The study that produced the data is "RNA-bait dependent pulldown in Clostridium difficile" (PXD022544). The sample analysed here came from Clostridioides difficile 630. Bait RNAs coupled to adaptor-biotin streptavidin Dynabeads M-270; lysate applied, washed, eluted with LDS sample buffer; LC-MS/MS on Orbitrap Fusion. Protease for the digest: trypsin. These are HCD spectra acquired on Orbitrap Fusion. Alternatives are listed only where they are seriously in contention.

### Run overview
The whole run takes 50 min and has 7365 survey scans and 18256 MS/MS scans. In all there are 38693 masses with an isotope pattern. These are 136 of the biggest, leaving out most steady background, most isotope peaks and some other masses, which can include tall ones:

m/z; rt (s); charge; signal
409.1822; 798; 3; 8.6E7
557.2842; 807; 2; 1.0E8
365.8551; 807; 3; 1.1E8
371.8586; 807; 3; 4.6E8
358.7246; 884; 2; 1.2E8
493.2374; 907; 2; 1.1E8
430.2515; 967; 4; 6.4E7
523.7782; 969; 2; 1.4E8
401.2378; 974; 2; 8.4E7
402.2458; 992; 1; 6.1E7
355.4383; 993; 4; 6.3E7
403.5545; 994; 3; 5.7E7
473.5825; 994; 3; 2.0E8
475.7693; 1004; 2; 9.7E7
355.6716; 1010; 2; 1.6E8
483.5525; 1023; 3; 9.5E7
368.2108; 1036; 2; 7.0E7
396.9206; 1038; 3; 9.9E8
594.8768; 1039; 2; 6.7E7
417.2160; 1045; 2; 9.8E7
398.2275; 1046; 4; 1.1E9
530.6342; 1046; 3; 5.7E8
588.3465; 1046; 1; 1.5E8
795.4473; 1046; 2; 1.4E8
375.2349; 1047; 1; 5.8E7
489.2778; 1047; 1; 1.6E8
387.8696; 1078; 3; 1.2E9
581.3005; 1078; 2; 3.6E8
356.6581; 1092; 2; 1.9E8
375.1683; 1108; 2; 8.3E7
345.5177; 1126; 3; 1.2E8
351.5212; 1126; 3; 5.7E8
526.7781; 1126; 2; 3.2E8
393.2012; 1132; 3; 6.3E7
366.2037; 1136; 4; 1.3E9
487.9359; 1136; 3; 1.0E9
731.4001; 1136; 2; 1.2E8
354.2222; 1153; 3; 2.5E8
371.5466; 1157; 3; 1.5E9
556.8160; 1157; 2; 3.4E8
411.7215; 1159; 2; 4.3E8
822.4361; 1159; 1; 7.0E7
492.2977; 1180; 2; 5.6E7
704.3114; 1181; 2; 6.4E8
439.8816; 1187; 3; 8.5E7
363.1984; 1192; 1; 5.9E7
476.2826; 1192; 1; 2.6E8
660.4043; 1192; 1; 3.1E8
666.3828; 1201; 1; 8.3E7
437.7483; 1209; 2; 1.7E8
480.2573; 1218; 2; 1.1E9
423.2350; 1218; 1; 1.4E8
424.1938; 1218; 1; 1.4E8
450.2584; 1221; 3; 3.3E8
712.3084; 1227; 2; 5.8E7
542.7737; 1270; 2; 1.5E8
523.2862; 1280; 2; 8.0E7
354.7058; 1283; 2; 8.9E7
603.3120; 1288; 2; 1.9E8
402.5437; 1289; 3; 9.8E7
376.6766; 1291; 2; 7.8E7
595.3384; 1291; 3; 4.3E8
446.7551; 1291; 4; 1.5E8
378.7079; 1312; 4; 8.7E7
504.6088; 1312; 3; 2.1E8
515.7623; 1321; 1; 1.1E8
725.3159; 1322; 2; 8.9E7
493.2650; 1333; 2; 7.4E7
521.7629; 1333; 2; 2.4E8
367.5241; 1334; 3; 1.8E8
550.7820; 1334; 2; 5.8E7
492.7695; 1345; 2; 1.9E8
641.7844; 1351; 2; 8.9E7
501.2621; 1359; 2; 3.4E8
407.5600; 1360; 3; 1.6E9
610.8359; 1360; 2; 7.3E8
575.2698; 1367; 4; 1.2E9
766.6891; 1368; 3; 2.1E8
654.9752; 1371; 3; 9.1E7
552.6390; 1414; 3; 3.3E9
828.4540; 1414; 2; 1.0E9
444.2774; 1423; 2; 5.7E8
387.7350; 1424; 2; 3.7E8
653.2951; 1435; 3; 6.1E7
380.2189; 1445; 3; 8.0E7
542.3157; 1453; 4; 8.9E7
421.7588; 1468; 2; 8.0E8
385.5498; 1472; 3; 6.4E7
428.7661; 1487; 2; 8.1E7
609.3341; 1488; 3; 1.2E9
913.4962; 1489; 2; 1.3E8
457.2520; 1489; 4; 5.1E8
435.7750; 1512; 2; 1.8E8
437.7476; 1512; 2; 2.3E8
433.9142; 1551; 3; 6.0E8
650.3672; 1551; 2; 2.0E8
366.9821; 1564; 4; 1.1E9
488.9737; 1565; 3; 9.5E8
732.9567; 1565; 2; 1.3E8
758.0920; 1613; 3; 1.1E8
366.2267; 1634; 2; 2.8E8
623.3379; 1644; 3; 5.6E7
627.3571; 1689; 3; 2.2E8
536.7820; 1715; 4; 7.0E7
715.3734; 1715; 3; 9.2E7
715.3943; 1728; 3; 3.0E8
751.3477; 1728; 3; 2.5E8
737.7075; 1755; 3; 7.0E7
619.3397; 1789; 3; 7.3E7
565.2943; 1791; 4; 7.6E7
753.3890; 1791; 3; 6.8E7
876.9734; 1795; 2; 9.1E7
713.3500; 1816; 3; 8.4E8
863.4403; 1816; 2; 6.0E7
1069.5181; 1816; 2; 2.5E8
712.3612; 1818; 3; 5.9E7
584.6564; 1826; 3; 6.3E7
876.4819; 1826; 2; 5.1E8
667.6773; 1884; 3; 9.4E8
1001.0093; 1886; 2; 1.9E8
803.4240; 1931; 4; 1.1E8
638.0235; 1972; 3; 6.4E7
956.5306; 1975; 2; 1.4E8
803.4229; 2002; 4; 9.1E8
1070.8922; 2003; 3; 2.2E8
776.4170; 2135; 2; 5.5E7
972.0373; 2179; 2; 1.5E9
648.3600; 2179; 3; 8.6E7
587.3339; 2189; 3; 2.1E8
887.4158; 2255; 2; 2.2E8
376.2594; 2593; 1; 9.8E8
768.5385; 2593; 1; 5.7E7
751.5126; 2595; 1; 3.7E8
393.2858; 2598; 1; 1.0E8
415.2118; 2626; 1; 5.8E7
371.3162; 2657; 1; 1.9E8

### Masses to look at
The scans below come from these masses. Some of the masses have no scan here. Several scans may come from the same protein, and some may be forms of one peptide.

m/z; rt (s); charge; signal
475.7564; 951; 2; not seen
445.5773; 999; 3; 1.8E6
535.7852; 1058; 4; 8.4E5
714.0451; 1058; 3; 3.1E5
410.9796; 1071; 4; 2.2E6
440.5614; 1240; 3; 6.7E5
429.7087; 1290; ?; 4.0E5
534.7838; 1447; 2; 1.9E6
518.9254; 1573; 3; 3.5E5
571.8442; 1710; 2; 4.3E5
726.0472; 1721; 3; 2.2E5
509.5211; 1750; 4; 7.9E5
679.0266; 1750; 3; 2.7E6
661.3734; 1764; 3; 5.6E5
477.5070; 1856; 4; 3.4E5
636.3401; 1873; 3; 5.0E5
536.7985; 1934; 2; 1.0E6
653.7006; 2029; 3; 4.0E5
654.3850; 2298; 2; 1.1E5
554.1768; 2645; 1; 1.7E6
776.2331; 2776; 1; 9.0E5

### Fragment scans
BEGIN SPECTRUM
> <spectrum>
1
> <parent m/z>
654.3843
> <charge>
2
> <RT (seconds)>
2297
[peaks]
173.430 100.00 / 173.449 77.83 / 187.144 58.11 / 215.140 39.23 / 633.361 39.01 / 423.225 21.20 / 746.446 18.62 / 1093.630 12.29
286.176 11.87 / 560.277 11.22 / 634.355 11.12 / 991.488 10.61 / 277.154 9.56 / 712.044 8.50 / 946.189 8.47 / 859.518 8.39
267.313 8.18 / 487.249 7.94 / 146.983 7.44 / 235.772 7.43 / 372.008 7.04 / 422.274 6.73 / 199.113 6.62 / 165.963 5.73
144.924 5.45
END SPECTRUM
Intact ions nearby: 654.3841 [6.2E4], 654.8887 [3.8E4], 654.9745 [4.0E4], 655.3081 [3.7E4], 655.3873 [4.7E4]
Identified fragments: y3 +FEK (423.23), y5 +PI (633.36), y6 +L (746.45), y9 +AYL (1093.63), b2 +TL (215.14), b3 +A (286.18), a2 (187.14), internal YL (277.15)
Proposed peptides:
- TLAYLLPIFEK	99%
From: ATP-dependent RNA helicase (CD630_21060, Q188H5)

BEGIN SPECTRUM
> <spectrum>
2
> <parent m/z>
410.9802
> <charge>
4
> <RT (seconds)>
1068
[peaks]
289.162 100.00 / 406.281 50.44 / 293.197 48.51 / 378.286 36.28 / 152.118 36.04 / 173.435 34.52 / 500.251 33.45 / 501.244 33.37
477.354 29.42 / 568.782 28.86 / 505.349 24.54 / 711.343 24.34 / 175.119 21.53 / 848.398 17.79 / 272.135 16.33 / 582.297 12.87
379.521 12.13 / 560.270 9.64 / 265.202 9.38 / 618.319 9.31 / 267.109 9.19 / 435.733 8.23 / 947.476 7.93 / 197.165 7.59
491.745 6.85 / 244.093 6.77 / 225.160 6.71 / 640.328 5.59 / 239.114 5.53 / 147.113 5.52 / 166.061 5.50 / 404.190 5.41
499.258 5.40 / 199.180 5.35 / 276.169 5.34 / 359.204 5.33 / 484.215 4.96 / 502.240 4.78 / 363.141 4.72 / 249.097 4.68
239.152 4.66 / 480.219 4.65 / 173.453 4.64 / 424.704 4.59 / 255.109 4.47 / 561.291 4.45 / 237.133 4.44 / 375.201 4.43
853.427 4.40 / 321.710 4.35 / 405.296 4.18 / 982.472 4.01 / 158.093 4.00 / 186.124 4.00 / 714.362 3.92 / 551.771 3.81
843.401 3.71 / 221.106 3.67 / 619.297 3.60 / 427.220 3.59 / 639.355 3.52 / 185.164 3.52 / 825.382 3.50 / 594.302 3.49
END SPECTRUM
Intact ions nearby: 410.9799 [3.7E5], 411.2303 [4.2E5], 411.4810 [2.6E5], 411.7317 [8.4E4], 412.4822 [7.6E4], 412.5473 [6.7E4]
Identified fragments: no assignments
Proposed peptides: no peptide assigned

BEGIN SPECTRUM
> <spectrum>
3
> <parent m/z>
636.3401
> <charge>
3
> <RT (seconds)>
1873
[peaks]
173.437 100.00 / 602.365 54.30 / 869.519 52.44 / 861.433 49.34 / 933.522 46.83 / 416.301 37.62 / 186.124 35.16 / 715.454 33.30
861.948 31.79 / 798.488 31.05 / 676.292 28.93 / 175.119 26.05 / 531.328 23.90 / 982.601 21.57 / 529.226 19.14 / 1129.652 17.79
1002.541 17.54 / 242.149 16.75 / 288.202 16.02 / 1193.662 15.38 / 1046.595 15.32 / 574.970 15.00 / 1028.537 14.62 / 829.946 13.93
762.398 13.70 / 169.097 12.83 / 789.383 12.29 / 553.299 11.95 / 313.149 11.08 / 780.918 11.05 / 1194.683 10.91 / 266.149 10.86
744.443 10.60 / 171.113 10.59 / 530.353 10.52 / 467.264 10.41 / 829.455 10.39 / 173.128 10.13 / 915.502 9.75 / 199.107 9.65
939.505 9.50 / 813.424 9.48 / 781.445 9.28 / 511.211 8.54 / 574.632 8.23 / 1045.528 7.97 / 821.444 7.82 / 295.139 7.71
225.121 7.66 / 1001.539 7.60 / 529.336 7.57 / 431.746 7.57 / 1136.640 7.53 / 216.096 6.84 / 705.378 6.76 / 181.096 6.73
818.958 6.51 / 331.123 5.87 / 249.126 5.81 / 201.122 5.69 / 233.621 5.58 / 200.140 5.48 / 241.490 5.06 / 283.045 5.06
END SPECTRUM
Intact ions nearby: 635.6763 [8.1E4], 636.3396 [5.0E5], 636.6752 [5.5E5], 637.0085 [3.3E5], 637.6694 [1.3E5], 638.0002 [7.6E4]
Identified fragments: y1 +R (175.12), y2 +L (288.20), y3 +K (416.30), y4 +D (531.33), y5 +A (602.37), y6 +I (715.45), y7++ +M[Oxidation] (431.75), y8 +A (933.52), y8++ (467.26), y9 +I (1046.60), y10 +F (1193.66), y12++ +SE (705.38), y13++ +N (762.40), y15++ +PT (861.43), y15+++ (574.63), b2 +GK (186.12), b10 (1045.53), y3-NH3++ (200.14), y7-CH4SO (798.49), y8-CH4SO (869.52), y8-H2O (915.50), y9-CH4SO (982.60), y15-CH4SO++ (829.46), b2-NH3 (169.10), b3-NH3 (266.15), internal PT-CO (171.11), internal PT-H2O (181.10), internal PT (199.11), internal TN (216.10), internal PTN-H2O (295.14), internal PTN (313.15), internal NSE (331.12), internal PTNSE (529.23), internal PTNSEF (676.29), y15+++ M+1 (574.97)
Proposed peptides:
- GKPTNSEFIAM[Oxidation]IADKLR	99%
From: Stage 0 sporulation protein A homolog (spo0A, P52938)

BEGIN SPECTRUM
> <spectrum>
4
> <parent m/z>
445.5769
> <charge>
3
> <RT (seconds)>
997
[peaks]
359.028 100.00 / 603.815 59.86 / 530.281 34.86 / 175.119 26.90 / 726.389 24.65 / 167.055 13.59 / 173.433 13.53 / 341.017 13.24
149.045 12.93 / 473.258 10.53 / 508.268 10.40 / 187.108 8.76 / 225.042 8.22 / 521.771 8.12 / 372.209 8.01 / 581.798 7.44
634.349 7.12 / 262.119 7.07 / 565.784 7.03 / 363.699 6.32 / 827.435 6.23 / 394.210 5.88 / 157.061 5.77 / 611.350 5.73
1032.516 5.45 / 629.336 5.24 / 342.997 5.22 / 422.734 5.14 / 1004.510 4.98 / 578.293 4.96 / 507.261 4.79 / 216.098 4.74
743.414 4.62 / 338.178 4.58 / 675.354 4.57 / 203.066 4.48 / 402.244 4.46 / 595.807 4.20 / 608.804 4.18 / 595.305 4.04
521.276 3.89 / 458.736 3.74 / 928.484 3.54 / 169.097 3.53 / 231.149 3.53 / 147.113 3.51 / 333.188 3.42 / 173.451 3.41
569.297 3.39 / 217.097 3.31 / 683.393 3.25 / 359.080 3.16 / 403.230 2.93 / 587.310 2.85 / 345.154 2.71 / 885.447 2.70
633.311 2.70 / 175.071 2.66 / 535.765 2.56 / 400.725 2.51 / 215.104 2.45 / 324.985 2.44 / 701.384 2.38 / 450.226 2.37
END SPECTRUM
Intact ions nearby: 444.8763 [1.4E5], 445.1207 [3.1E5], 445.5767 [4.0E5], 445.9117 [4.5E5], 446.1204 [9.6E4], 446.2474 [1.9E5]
Identified fragments: y1 +R (175.12), y3 +VE (403.23), y6 +PSR (743.41), y6++ (372.21), y7++ +T (422.73), y8++ +T (473.26), y9++ +N (530.28), y10++ +F (603.82), y5-NH3 (629.34), y6-NH3 (726.39), y6-NH3++ (363.70), y7-NH3 (827.44), y8-NH3 (928.48), y9-H2O++ (521.28), y9-NH3++ (521.77), y10-NH3++ (595.31), y10-NH3++ M+1 (595.81)
Proposed peptides:
- KFNTTPSRVER	99%
From: Stage 0 sporulation protein A homolog (spo0A, P52938)

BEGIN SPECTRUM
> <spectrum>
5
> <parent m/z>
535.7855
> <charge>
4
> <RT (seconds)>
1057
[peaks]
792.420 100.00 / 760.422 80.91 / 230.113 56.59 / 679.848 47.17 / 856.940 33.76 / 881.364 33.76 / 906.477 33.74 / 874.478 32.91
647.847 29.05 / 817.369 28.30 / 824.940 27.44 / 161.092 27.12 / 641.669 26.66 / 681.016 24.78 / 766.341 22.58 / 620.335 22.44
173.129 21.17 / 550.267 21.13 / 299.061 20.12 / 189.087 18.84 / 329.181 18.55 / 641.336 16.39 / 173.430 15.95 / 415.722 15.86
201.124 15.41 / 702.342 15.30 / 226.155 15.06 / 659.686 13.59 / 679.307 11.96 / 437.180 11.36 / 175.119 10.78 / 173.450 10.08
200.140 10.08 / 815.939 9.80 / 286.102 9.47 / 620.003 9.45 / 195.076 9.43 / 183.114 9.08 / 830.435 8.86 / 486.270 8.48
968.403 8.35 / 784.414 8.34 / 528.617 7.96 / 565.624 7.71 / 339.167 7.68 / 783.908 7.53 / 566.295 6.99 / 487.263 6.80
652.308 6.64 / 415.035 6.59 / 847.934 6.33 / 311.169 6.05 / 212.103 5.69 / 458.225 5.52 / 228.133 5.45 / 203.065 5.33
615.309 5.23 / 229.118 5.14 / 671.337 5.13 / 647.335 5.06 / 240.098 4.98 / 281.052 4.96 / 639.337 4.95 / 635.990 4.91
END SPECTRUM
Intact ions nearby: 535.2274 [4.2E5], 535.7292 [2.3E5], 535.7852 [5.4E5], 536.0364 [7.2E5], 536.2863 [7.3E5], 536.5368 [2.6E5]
Identified fragments: y1 +R (175.12), y3++ +M[Oxidation]T (212.10), y5 +TQ (652.31), y11++ (679.85), y13++ +PK (792.42), y13+++ (528.62), y14++ +E (856.94), y15++ +V (906.48), y16+++ +Q (647.34), y17+++ +T (681.02), b2 +VT (201.12), b3 +Q (329.18), y4-CH4SO (487.26), y11-CH4SO++ (647.85), y11-NH3++ (671.34), y13-CH4SO++ (760.42), y13-NH3++ (783.91), y14-CH4SO++ (824.94), y14-H2O++ (847.93), y15-CH4SO++ (874.48), b2-H2O (183.11), b3-H2O (311.17), a2 (173.13), internal TQVE (458.23), y13-NH3++ M+1 (784.41)
Proposed peptides:
- VTQVEPKPRPVQETQM[Oxidation]TR	99%
From: Stage 0 sporulation protein A homolog (spo0A, P52938)
Another precursor seems to contribute: TSDSELM[Oxidation]DR (2+), giving b2 (189.09), y3 (437.18), y4 (550.27), y5 (679.31), y6 (766.34), y7 (881.36), y8 (968.40)

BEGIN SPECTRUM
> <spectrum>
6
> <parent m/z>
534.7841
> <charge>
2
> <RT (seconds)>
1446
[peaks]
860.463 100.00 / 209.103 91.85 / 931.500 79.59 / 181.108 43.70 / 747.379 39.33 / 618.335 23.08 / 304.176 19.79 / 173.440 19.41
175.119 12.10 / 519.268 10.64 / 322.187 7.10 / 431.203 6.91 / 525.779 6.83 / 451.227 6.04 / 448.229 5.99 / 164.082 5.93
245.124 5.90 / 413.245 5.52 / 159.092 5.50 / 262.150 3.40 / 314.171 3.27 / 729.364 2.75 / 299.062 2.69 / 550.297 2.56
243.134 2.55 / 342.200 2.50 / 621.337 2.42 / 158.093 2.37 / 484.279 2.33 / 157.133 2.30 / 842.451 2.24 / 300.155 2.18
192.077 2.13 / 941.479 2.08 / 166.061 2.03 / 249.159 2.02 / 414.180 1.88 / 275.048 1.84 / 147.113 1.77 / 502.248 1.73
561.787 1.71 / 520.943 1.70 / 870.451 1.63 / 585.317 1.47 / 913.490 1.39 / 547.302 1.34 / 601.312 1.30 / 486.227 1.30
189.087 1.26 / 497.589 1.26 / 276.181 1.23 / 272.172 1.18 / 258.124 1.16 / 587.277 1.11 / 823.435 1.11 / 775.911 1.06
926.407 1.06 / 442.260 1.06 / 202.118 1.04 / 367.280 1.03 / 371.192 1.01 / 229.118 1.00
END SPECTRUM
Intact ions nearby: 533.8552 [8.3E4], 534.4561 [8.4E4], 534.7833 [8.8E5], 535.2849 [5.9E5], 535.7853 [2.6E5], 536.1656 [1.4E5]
Identified fragments: y1 +R (175.12), y2 +S (262.15), y3 +W (448.23), y4 +A (519.27), y5 +V (618.34), y6 +E (747.38), y7 +I (860.46), y8 +A (931.50), b2 +HA (209.10), b3 +I (322.19), b4 +E (451.23), b5 +V (550.30), b6 +A (621.34), y1-NH3 (158.09), y2-NH3 (245.12), y3-NH3 (431.20), y5-NH3 (601.31), y6-H2O (729.36), y7-H2O (842.45), y8-H2O (913.49), b3-H2O (304.18), a2 (181.11), prec-H2O++ (525.78), internal EV (229.12), internal IE (243.13), internal AW (258.12), internal EVA (300.16), internal AIE (314.17), internal IEV (342.20), W immonium (159.09)
Proposed peptides:
- HAIEVAWSR	99%
From: Stage 0 sporulation protein A homolog (spo0A, P52938)

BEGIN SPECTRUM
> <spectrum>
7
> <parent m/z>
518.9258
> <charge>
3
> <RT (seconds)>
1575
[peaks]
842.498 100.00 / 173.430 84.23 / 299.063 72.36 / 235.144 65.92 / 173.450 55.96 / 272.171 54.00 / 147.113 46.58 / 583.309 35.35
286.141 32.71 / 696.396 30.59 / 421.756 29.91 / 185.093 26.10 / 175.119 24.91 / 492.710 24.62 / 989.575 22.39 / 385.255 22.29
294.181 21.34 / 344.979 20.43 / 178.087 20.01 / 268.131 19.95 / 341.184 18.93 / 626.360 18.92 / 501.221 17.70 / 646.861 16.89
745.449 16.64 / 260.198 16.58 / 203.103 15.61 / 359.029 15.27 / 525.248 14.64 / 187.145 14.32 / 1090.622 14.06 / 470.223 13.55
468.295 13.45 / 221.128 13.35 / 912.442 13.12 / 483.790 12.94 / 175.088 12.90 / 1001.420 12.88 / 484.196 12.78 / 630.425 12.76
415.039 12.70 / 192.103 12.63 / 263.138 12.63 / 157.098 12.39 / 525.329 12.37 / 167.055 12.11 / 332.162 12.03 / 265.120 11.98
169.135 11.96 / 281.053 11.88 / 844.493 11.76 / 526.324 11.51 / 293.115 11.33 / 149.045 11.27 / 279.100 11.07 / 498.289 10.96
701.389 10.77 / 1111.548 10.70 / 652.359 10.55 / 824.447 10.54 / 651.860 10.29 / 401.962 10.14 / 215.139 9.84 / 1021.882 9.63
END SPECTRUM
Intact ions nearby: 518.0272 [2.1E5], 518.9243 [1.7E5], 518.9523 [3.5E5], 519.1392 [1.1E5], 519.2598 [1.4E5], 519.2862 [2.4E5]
Identified fragments: y1 +K (147.11), y2 +F (294.18), y3++ +F (221.13), y7 (912.44), y8++ +H (525.25), b8 (1001.42), b8++ (501.22), b8-NH3++ (492.71)
Proposed peptides:
- KYDVHNEDIFFK	90%
From: Ribosomal RNA small subunit methyltransferase A (rsmA, Q181C1)

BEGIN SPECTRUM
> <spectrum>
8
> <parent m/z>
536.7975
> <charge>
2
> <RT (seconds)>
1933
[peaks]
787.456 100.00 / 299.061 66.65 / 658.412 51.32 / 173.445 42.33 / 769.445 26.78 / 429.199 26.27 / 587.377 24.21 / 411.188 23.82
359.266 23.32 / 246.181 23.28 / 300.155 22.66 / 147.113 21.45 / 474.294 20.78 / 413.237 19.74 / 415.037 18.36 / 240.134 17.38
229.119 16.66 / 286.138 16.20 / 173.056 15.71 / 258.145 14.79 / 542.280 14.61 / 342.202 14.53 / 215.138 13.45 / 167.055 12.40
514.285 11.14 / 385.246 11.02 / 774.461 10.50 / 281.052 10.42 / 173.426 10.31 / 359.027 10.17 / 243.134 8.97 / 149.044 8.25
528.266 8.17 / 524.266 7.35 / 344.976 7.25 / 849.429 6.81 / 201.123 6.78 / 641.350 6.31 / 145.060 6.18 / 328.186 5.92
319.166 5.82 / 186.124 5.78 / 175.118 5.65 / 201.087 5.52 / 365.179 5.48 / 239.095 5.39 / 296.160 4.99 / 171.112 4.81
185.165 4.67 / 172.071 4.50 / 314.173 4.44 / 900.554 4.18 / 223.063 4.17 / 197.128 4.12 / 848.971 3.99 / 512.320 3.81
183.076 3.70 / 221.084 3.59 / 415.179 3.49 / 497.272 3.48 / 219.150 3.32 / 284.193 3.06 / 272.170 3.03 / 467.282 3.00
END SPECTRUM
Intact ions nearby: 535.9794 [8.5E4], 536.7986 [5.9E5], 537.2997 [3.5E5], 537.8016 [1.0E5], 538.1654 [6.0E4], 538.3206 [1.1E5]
Identified fragments: y1 +K (147.11), y2 +V (246.18), y3 +L (359.27), y4 +D (474.29), y5 +L (587.38), y6 +A (658.41), y7 +E (787.46), b2 +DG (173.06), b3 +I (286.14), b4 +E (415.18), y7-H2O (769.45), a2 (145.06), a3 (258.15), internal IEA-H2O (296.16), internal GIE (300.16), internal IEA (314.17), internal DLV (328.19), internal LDL (342.20), internal ALDL (413.24), internal EALD (429.20)
Proposed peptides:
- DGIEALDLVK	99%
From: Stage 0 sporulation protein A homolog (spo0A, P52938)

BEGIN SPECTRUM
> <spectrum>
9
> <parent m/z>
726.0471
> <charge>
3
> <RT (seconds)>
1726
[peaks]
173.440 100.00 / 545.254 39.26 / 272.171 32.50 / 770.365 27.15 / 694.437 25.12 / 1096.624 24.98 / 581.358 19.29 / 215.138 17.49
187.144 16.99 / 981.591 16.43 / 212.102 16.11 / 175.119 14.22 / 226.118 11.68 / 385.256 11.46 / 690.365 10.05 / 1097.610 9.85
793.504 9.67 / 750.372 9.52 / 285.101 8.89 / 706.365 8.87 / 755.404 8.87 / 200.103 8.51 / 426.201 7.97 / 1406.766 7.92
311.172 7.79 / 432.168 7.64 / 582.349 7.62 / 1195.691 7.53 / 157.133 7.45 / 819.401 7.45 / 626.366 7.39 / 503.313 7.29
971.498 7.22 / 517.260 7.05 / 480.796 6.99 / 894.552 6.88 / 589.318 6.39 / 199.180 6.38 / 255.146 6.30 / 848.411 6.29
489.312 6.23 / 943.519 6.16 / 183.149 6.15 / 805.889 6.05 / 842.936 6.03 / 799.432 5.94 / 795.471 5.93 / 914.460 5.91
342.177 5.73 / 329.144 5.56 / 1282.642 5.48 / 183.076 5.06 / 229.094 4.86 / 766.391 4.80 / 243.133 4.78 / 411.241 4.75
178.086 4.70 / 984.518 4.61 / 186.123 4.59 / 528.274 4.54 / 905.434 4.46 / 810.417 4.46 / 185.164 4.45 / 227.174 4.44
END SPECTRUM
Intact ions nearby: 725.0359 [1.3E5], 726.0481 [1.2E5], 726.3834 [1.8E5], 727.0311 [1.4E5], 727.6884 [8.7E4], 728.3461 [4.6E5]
Identified fragments: y1 +R (175.12), y3 +HV (411.24), y5 +GL (581.36), y6 +I (694.44), y7 +V (793.50), y8 +T (894.55), y9 +S (981.59), y10 +D (1096.62), y11 +V (1195.69), y13 +PN (1406.77), b2 +HM[Oxidation] (285.10), b3 +F (432.17), b4 +I (545.25), b6 +PQ (770.37), b6-CH4SO (706.37), a4 (517.26), internal PNV (311.17), internal NVD (329.14), internal PNVD (426.20)
Proposed peptides:
- HM[Oxidation]FIPQPNVDSTVIGLHVR	99%
From: Ribosomal RNA small subunit methyltransferase A (rsmA, Q181C1)

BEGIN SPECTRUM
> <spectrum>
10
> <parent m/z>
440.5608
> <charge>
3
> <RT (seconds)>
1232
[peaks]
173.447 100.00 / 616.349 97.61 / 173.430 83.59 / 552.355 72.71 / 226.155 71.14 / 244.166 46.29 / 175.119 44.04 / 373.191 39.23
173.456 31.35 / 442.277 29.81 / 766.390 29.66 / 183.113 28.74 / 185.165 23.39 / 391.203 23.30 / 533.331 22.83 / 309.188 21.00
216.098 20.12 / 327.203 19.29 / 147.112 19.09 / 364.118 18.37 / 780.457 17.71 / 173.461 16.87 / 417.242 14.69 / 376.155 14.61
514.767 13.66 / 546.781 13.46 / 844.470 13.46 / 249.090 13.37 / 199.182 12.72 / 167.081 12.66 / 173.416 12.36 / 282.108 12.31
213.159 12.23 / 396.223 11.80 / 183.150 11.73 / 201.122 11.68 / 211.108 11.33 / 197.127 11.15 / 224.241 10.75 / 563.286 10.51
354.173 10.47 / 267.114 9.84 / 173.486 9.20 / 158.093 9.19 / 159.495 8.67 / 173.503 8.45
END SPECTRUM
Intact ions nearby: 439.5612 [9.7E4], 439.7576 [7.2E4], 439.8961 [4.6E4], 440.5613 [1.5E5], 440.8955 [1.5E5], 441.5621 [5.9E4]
Identified fragments: y1 +K (147.11), y2 +P (244.17), y3 +M[Oxidation] (391.20), y5 +PK (616.35), y7 +DI (844.47), y9++ +TM[Oxidation] (546.78), y2-H2O (226.16), y3-CH4SO (327.20), y3-H2O (373.19), y5-CH4SO (552.36), b2-NH3 (211.11)
Proposed peptides:
- LNTM[Oxidation]DIPKM[Oxidation]PK	99%
From: Stage 0 sporulation protein A homolog (spo0A, P52938)

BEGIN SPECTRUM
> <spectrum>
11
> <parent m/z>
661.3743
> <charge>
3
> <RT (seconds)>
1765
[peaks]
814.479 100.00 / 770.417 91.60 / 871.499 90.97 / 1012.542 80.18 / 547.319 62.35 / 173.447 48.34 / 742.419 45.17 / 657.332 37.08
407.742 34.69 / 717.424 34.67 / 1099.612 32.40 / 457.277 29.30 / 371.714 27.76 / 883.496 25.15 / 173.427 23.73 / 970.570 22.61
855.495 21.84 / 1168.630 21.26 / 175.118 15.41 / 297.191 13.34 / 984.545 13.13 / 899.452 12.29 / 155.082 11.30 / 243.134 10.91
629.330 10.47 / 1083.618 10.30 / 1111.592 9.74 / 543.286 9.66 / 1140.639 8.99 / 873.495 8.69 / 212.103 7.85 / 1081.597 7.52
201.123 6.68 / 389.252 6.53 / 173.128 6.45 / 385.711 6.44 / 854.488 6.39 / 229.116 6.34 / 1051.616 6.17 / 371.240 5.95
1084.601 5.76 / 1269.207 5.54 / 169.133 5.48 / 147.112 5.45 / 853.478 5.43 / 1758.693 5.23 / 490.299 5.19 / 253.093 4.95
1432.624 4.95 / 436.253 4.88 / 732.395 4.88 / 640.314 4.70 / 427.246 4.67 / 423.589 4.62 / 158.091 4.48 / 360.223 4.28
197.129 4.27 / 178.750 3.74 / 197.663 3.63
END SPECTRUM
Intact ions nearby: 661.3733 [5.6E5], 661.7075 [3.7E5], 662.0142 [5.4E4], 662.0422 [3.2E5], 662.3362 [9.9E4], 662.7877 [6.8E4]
Identified fragments: y1 +R (175.12), y3 +LT (389.25), y4 +T (490.30), y5 +G (547.32), y7 +GI (717.42), y8 +P (814.48), y8++ (407.74), y9 +G (871.50), y9++ (436.25), y10 +V (970.57), y11 +E (1099.61), b3 +ITR (371.24), b5 +GD (543.29), b6 +N (657.33), b7 +I (770.42), b7++ (385.71), b8 +I (883.50), b9 +E (1012.54), b11 +VG (1168.63), y1-NH3 (158.09), y9-H2O (853.48), y9-H2O++ (427.25), y11-H2O (1081.60), b2-H2O (197.13), a7 (742.42), a9 (984.55), a11 (1140.64), internal GP (155.08), internal EV-CO (201.12), internal GPG (212.10), internal EV (229.12), internal IE (243.13)
Proposed peptides:
- ITRGDNIIEVGPGIGTLTR	99%
From: Ribosomal RNA small subunit methyltransferase A (rsmA, Q181C1)

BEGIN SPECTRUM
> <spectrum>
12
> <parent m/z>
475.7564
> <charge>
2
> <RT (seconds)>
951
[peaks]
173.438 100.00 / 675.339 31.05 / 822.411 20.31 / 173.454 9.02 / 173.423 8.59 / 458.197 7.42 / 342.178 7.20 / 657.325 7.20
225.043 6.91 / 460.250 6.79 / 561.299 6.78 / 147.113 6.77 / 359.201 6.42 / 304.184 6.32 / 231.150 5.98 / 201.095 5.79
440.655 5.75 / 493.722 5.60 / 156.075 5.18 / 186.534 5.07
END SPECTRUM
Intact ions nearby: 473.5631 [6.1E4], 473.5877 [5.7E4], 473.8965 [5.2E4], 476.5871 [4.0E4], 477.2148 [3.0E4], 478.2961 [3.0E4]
Identified fragments: y3 +PSR (359.20), y4 +T (460.25), y5 +T (561.30), y6 +N (675.34), y7 +F (822.41), y3-NH3 (342.18), y6-H2O (657.33)
Proposed peptides:
- KFNTTPSR	99%
From: Stage 0 sporulation protein A homolog (spo0A, P52938)

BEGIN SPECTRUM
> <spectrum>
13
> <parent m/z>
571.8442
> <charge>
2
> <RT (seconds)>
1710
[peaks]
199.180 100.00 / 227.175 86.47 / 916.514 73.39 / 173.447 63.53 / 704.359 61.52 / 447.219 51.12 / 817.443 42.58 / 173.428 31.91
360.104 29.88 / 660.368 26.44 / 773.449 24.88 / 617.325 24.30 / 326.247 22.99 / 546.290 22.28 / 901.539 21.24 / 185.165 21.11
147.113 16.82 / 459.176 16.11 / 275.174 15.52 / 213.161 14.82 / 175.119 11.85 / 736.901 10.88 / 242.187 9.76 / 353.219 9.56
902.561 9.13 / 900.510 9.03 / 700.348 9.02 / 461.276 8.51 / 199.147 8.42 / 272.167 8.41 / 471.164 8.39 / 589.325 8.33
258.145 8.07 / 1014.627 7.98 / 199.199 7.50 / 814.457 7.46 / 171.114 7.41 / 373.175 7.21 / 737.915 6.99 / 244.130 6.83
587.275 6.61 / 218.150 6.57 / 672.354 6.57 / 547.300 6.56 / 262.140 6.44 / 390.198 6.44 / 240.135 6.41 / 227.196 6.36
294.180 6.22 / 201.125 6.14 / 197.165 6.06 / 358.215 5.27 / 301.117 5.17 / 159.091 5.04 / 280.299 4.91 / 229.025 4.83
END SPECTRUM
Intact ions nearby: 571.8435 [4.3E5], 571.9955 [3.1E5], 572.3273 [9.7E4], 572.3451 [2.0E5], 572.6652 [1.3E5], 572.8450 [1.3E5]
Identified fragments: y1 +K (147.11), y2 +D (262.14), y3 +Q (390.20), y4 +G (447.22), y5 +V (546.29), y6 +A (617.33), y7 +S (704.36), y8 +L (817.44), y9 +V (916.51), b2 +II (227.18), b3 +V (326.25), y2-H2O (244.13), y3-NH3 (373.18), a2 (199.18), internal AV (171.11), internal IV-CO (185.17), internal LS (201.13), internal IV (213.16), internal SAV-H2O (240.14), internal SAV (258.15), internal GQD (301.12)
Proposed peptides:
- IIVLSAVGQDK	99%
From: Stage 0 sporulation protein A homolog (spo0A, P52938)

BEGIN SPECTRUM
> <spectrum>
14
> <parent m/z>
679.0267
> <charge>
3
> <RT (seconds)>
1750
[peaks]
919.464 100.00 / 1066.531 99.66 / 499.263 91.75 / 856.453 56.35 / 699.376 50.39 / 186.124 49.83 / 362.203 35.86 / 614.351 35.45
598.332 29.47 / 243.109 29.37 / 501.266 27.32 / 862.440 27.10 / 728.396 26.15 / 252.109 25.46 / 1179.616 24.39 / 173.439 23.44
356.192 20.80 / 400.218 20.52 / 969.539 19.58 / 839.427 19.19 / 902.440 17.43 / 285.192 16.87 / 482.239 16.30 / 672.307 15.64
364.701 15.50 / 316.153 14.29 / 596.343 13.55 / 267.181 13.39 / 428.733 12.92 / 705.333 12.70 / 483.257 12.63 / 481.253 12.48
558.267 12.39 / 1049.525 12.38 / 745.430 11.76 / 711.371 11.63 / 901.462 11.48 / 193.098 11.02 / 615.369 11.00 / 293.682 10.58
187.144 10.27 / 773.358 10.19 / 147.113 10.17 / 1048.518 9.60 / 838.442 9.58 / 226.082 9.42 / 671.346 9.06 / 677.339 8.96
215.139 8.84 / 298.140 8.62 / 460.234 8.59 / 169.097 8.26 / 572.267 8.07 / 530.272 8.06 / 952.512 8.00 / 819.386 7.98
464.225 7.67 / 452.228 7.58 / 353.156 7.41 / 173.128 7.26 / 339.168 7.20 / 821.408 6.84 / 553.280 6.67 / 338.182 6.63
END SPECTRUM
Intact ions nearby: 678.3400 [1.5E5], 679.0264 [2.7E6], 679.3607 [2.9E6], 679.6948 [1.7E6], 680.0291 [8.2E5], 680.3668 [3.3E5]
Identified fragments: y1 +K (147.11), y3 +NT (362.20), y4 +H (499.26), y5 +V (598.33), y6 +T (699.38), y7 +Y (862.44), y8 +G (919.46), y8++ (460.23), y9 +F (1066.53), y10 +L (1179.62), b2 +GK (186.12), b3 +V (285.19), b4 +D (400.22), b5 +T (501.27), b6 +I (614.35), b7 +N (728.40), b7++ (364.70), b8 +Q (856.45), b8++ (428.73), b9 +L (969.54), y4-H2O (481.25), y4-NH3 (482.24), y8-H2O (901.46), y8-NH3 (902.44), y9-H2O (1048.52), b2-NH3 (169.10), b3-H2O (267.18), b5-H2O (483.26), b6-H2O (596.34), b7-NH3++ (356.19), b8-H2O (838.44), b8-NH3 (839.43), b9-NH3 (952.51), internal TI-CO (187.14), internal TI (215.14), internal NQ (243.11), internal HN (252.11), internal VDT-H2O (298.14), internal VDT (316.15), internal TVH (338.18), internal HNT (353.16), internal TVHN (452.23), y9-H2O M+1 (1049.53)
Proposed peptides:
- GKVDTINQLFGYTVHNTK	99%
From: Stage 0 sporulation protein A homolog (spo0A, P52938)

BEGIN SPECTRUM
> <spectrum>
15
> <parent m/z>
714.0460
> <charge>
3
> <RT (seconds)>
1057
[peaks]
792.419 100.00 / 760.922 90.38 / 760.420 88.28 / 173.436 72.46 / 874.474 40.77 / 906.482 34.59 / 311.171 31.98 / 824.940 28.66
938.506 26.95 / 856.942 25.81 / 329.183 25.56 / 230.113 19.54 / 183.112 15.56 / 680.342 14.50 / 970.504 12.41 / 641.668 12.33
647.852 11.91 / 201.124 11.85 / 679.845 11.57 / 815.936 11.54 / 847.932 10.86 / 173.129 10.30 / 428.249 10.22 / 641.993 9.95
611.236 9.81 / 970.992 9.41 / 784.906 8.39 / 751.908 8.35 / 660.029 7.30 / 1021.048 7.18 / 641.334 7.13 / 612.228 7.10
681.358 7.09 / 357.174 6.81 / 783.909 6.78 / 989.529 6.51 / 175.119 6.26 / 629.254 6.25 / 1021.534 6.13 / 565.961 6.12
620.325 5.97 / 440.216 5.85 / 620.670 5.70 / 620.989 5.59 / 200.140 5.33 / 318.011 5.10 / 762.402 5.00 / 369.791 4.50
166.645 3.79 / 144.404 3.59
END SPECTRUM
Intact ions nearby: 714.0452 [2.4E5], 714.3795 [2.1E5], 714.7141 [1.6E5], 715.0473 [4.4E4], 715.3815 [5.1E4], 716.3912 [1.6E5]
Same neutral mass as scan 5, at another charge and at about the same time. Shared peaks include scan 5's b2, b3, y1, y11++, y13++, y14++ and y15++.
Identified fragments: y1 +R (175.12), y11++ (679.85), y13++ +PK (792.42), y14++ +E (856.94), y15++ +V (906.48), y16++ +Q (970.50), b2 +VT (201.12), b3 +Q (329.18), b4 +V (428.25), y13-CH4SO++ (760.42), y13-NH3++ (783.91), y14-CH4SO++ (824.94), y14-H2O++ (847.93), y15-CH4SO++ (874.47), y16-CH4SO++ (938.51), b2-H2O (183.11), b3-H2O (311.17), a2 (173.13), internal QVE (357.17), y11++ M+1 (680.34), y13-CH4SO++ M+1 (760.92)
Proposed peptides:
- VTQVEPKPRPVQETQM[Oxidation]TR	90%
From: Stage 0 sporulation protein A homolog (spo0A, P52938)

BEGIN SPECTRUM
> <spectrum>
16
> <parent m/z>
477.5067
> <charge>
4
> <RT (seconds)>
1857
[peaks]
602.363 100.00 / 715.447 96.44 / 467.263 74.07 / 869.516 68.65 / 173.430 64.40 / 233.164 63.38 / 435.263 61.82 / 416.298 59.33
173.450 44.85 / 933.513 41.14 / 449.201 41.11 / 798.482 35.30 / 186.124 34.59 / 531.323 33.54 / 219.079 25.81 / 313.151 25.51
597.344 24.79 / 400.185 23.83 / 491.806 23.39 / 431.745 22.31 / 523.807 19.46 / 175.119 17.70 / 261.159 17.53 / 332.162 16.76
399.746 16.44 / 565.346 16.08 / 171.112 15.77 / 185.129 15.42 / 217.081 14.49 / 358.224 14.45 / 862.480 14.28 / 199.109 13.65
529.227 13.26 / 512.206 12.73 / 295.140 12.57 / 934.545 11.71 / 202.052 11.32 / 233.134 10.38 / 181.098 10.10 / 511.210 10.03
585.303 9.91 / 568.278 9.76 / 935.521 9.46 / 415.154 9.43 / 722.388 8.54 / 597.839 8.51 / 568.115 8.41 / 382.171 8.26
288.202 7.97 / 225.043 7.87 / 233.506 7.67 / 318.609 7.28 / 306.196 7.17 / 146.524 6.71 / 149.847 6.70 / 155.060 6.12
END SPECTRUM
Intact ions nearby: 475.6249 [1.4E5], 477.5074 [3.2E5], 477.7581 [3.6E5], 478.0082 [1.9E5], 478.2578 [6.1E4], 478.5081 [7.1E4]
The same neutral mass as scan 3, at another charge and at about the same time. The peaks in common include that scan's y2, y3, y4, y5, y6, y7++, y8 and y8++.
Identified fragments: y1 +R (175.12), y2 +L (288.20), y3 +K (416.30), y4 +D (531.32), y5 +A (602.36), y6 +I (715.45), y6++ (358.22), y7 +M[Oxidation] (862.48), y7++ (431.75), y8 +A (933.51), y8++ (467.26), y9++ +I (523.81), y10++ +F (597.34), b2 +GK (186.12), b6 (585.30), y7-CH4SO (798.48), y7-CH4SO++ (399.75), y8-CH4SO (869.52), y8-CH4SO++ (435.26), y9-CH4SO++ (491.81), b6-NH3 (568.28), internal PT-CO (171.11), internal PT-H2O (181.10), internal IA (185.13), internal PT (199.11), internal SE (217.08), internal AM[Oxidation] (219.08), internal FI-CO (233.16), internal FI (261.16), internal PTN-H2O (295.14), internal PTN (313.15), internal IAM[Oxidation] (332.16), internal PTNS (400.19), internal PTNSE (529.23)
Proposed peptides:
- GKPTNSEFIAM[Oxidation]IADKLR	99%
From: Stage 0 sporulation protein A homolog (spo0A, P52938)

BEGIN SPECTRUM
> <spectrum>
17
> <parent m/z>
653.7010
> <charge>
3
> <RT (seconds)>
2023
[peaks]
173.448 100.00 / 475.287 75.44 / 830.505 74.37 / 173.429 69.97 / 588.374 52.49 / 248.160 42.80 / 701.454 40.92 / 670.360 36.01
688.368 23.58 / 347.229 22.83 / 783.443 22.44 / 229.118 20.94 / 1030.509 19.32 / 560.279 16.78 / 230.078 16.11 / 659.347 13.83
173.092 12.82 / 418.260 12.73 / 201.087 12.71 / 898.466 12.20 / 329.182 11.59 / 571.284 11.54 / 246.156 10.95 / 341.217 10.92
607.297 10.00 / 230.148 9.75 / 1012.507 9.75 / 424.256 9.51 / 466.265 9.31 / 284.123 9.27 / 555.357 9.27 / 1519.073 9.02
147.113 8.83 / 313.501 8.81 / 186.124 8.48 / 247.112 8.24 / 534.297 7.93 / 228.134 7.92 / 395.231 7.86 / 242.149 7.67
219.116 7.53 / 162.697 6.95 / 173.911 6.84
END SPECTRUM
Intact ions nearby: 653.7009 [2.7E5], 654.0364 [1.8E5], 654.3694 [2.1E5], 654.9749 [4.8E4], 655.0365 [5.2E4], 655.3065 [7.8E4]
Identified fragments: y1 +K (147.11), y2 +T (248.16), y3 +V (347.23), y5 +GA (475.29), y6 +L (588.37), y7 +L (701.45), y8 +E (830.51), b2 +EA (201.09), b6 (688.37), y2-H2O (230.15), b4-H2O (424.26), b5-H2O (571.28), b6-H2O (670.36), b7-H2O (783.44), b8-H2O (898.47), b9-H2O (1012.51), a2 (173.09), internal M[Oxidation]V-CO (219.12), internal GAV (228.13), internal ID (229.12), internal DN (230.08), internal LGA (242.15), internal M[Oxidation]V (247.11), internal GAVT (329.18), internal LGAV (341.22)
Proposed peptides:
- EAIKM[Oxidation]VIDNVELLGAVTK	99%
From: a variant or close relative of Stage 0 sporulation protein A homolog (spo0A, P52938)

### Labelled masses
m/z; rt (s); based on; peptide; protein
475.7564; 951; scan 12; KFNTTPSR; spo0A
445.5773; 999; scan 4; KFNTTPSRVER; spo0A
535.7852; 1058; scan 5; VTQVEPKPRPVQETQM[Oxidation]TR; spo0A
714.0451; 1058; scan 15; VTQVEPKPRPVQETQM[Oxidation]TR; spo0A
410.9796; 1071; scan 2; unlabelled; -
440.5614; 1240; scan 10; LNTM[Oxidation]DIPKM[Oxidation]PK; spo0A
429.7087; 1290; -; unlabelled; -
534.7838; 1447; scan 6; HAIEVAWSR; spo0A
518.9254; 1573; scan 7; KYDVHNEDIFFK; rsmA
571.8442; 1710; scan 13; IIVLSAVGQDK; spo0A
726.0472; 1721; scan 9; HM[Oxidation]FIPQPNVDSTVIGLHVR; rsmA
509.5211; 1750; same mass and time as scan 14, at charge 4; GKVDTINQLFGYTVHNTK; spo0A
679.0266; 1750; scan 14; GKVDTINQLFGYTVHNTK; spo0A
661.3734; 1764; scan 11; ITRGDNIIEVGPGIGTLTR; rsmA
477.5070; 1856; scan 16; GKPTNSEFIAM[Oxidation]IADKLR; spo0A
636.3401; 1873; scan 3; GKPTNSEFIAM[Oxidation]IADKLR; spo0A
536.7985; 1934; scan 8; DGIEALDLVK; spo0A
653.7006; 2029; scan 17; EAIKM[Oxidation]VIDNVELLGAVTK; a variant or close relative of spo0A
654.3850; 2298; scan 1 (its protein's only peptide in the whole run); TLAYLLPIFEK; ATP-dependent RNA helicase (Q188H5) (rests on one peptide)
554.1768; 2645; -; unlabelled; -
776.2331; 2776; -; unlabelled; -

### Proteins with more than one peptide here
- Scans 3, 4, 5, 6, 8, 10, 12, 13, 14, 15, 16 and 17: 10 peptides of Stage 0 sporulation protein A homolog (spo0A, P52938) or of its close relatives.
- Scans 7, 9 and 11: 3 peptides of Ribosomal RNA small subunit methyltransferase A (rsmA, Q181C1). These scans cover residues 45-63, 191-209 and 213-224 of its 289 residues.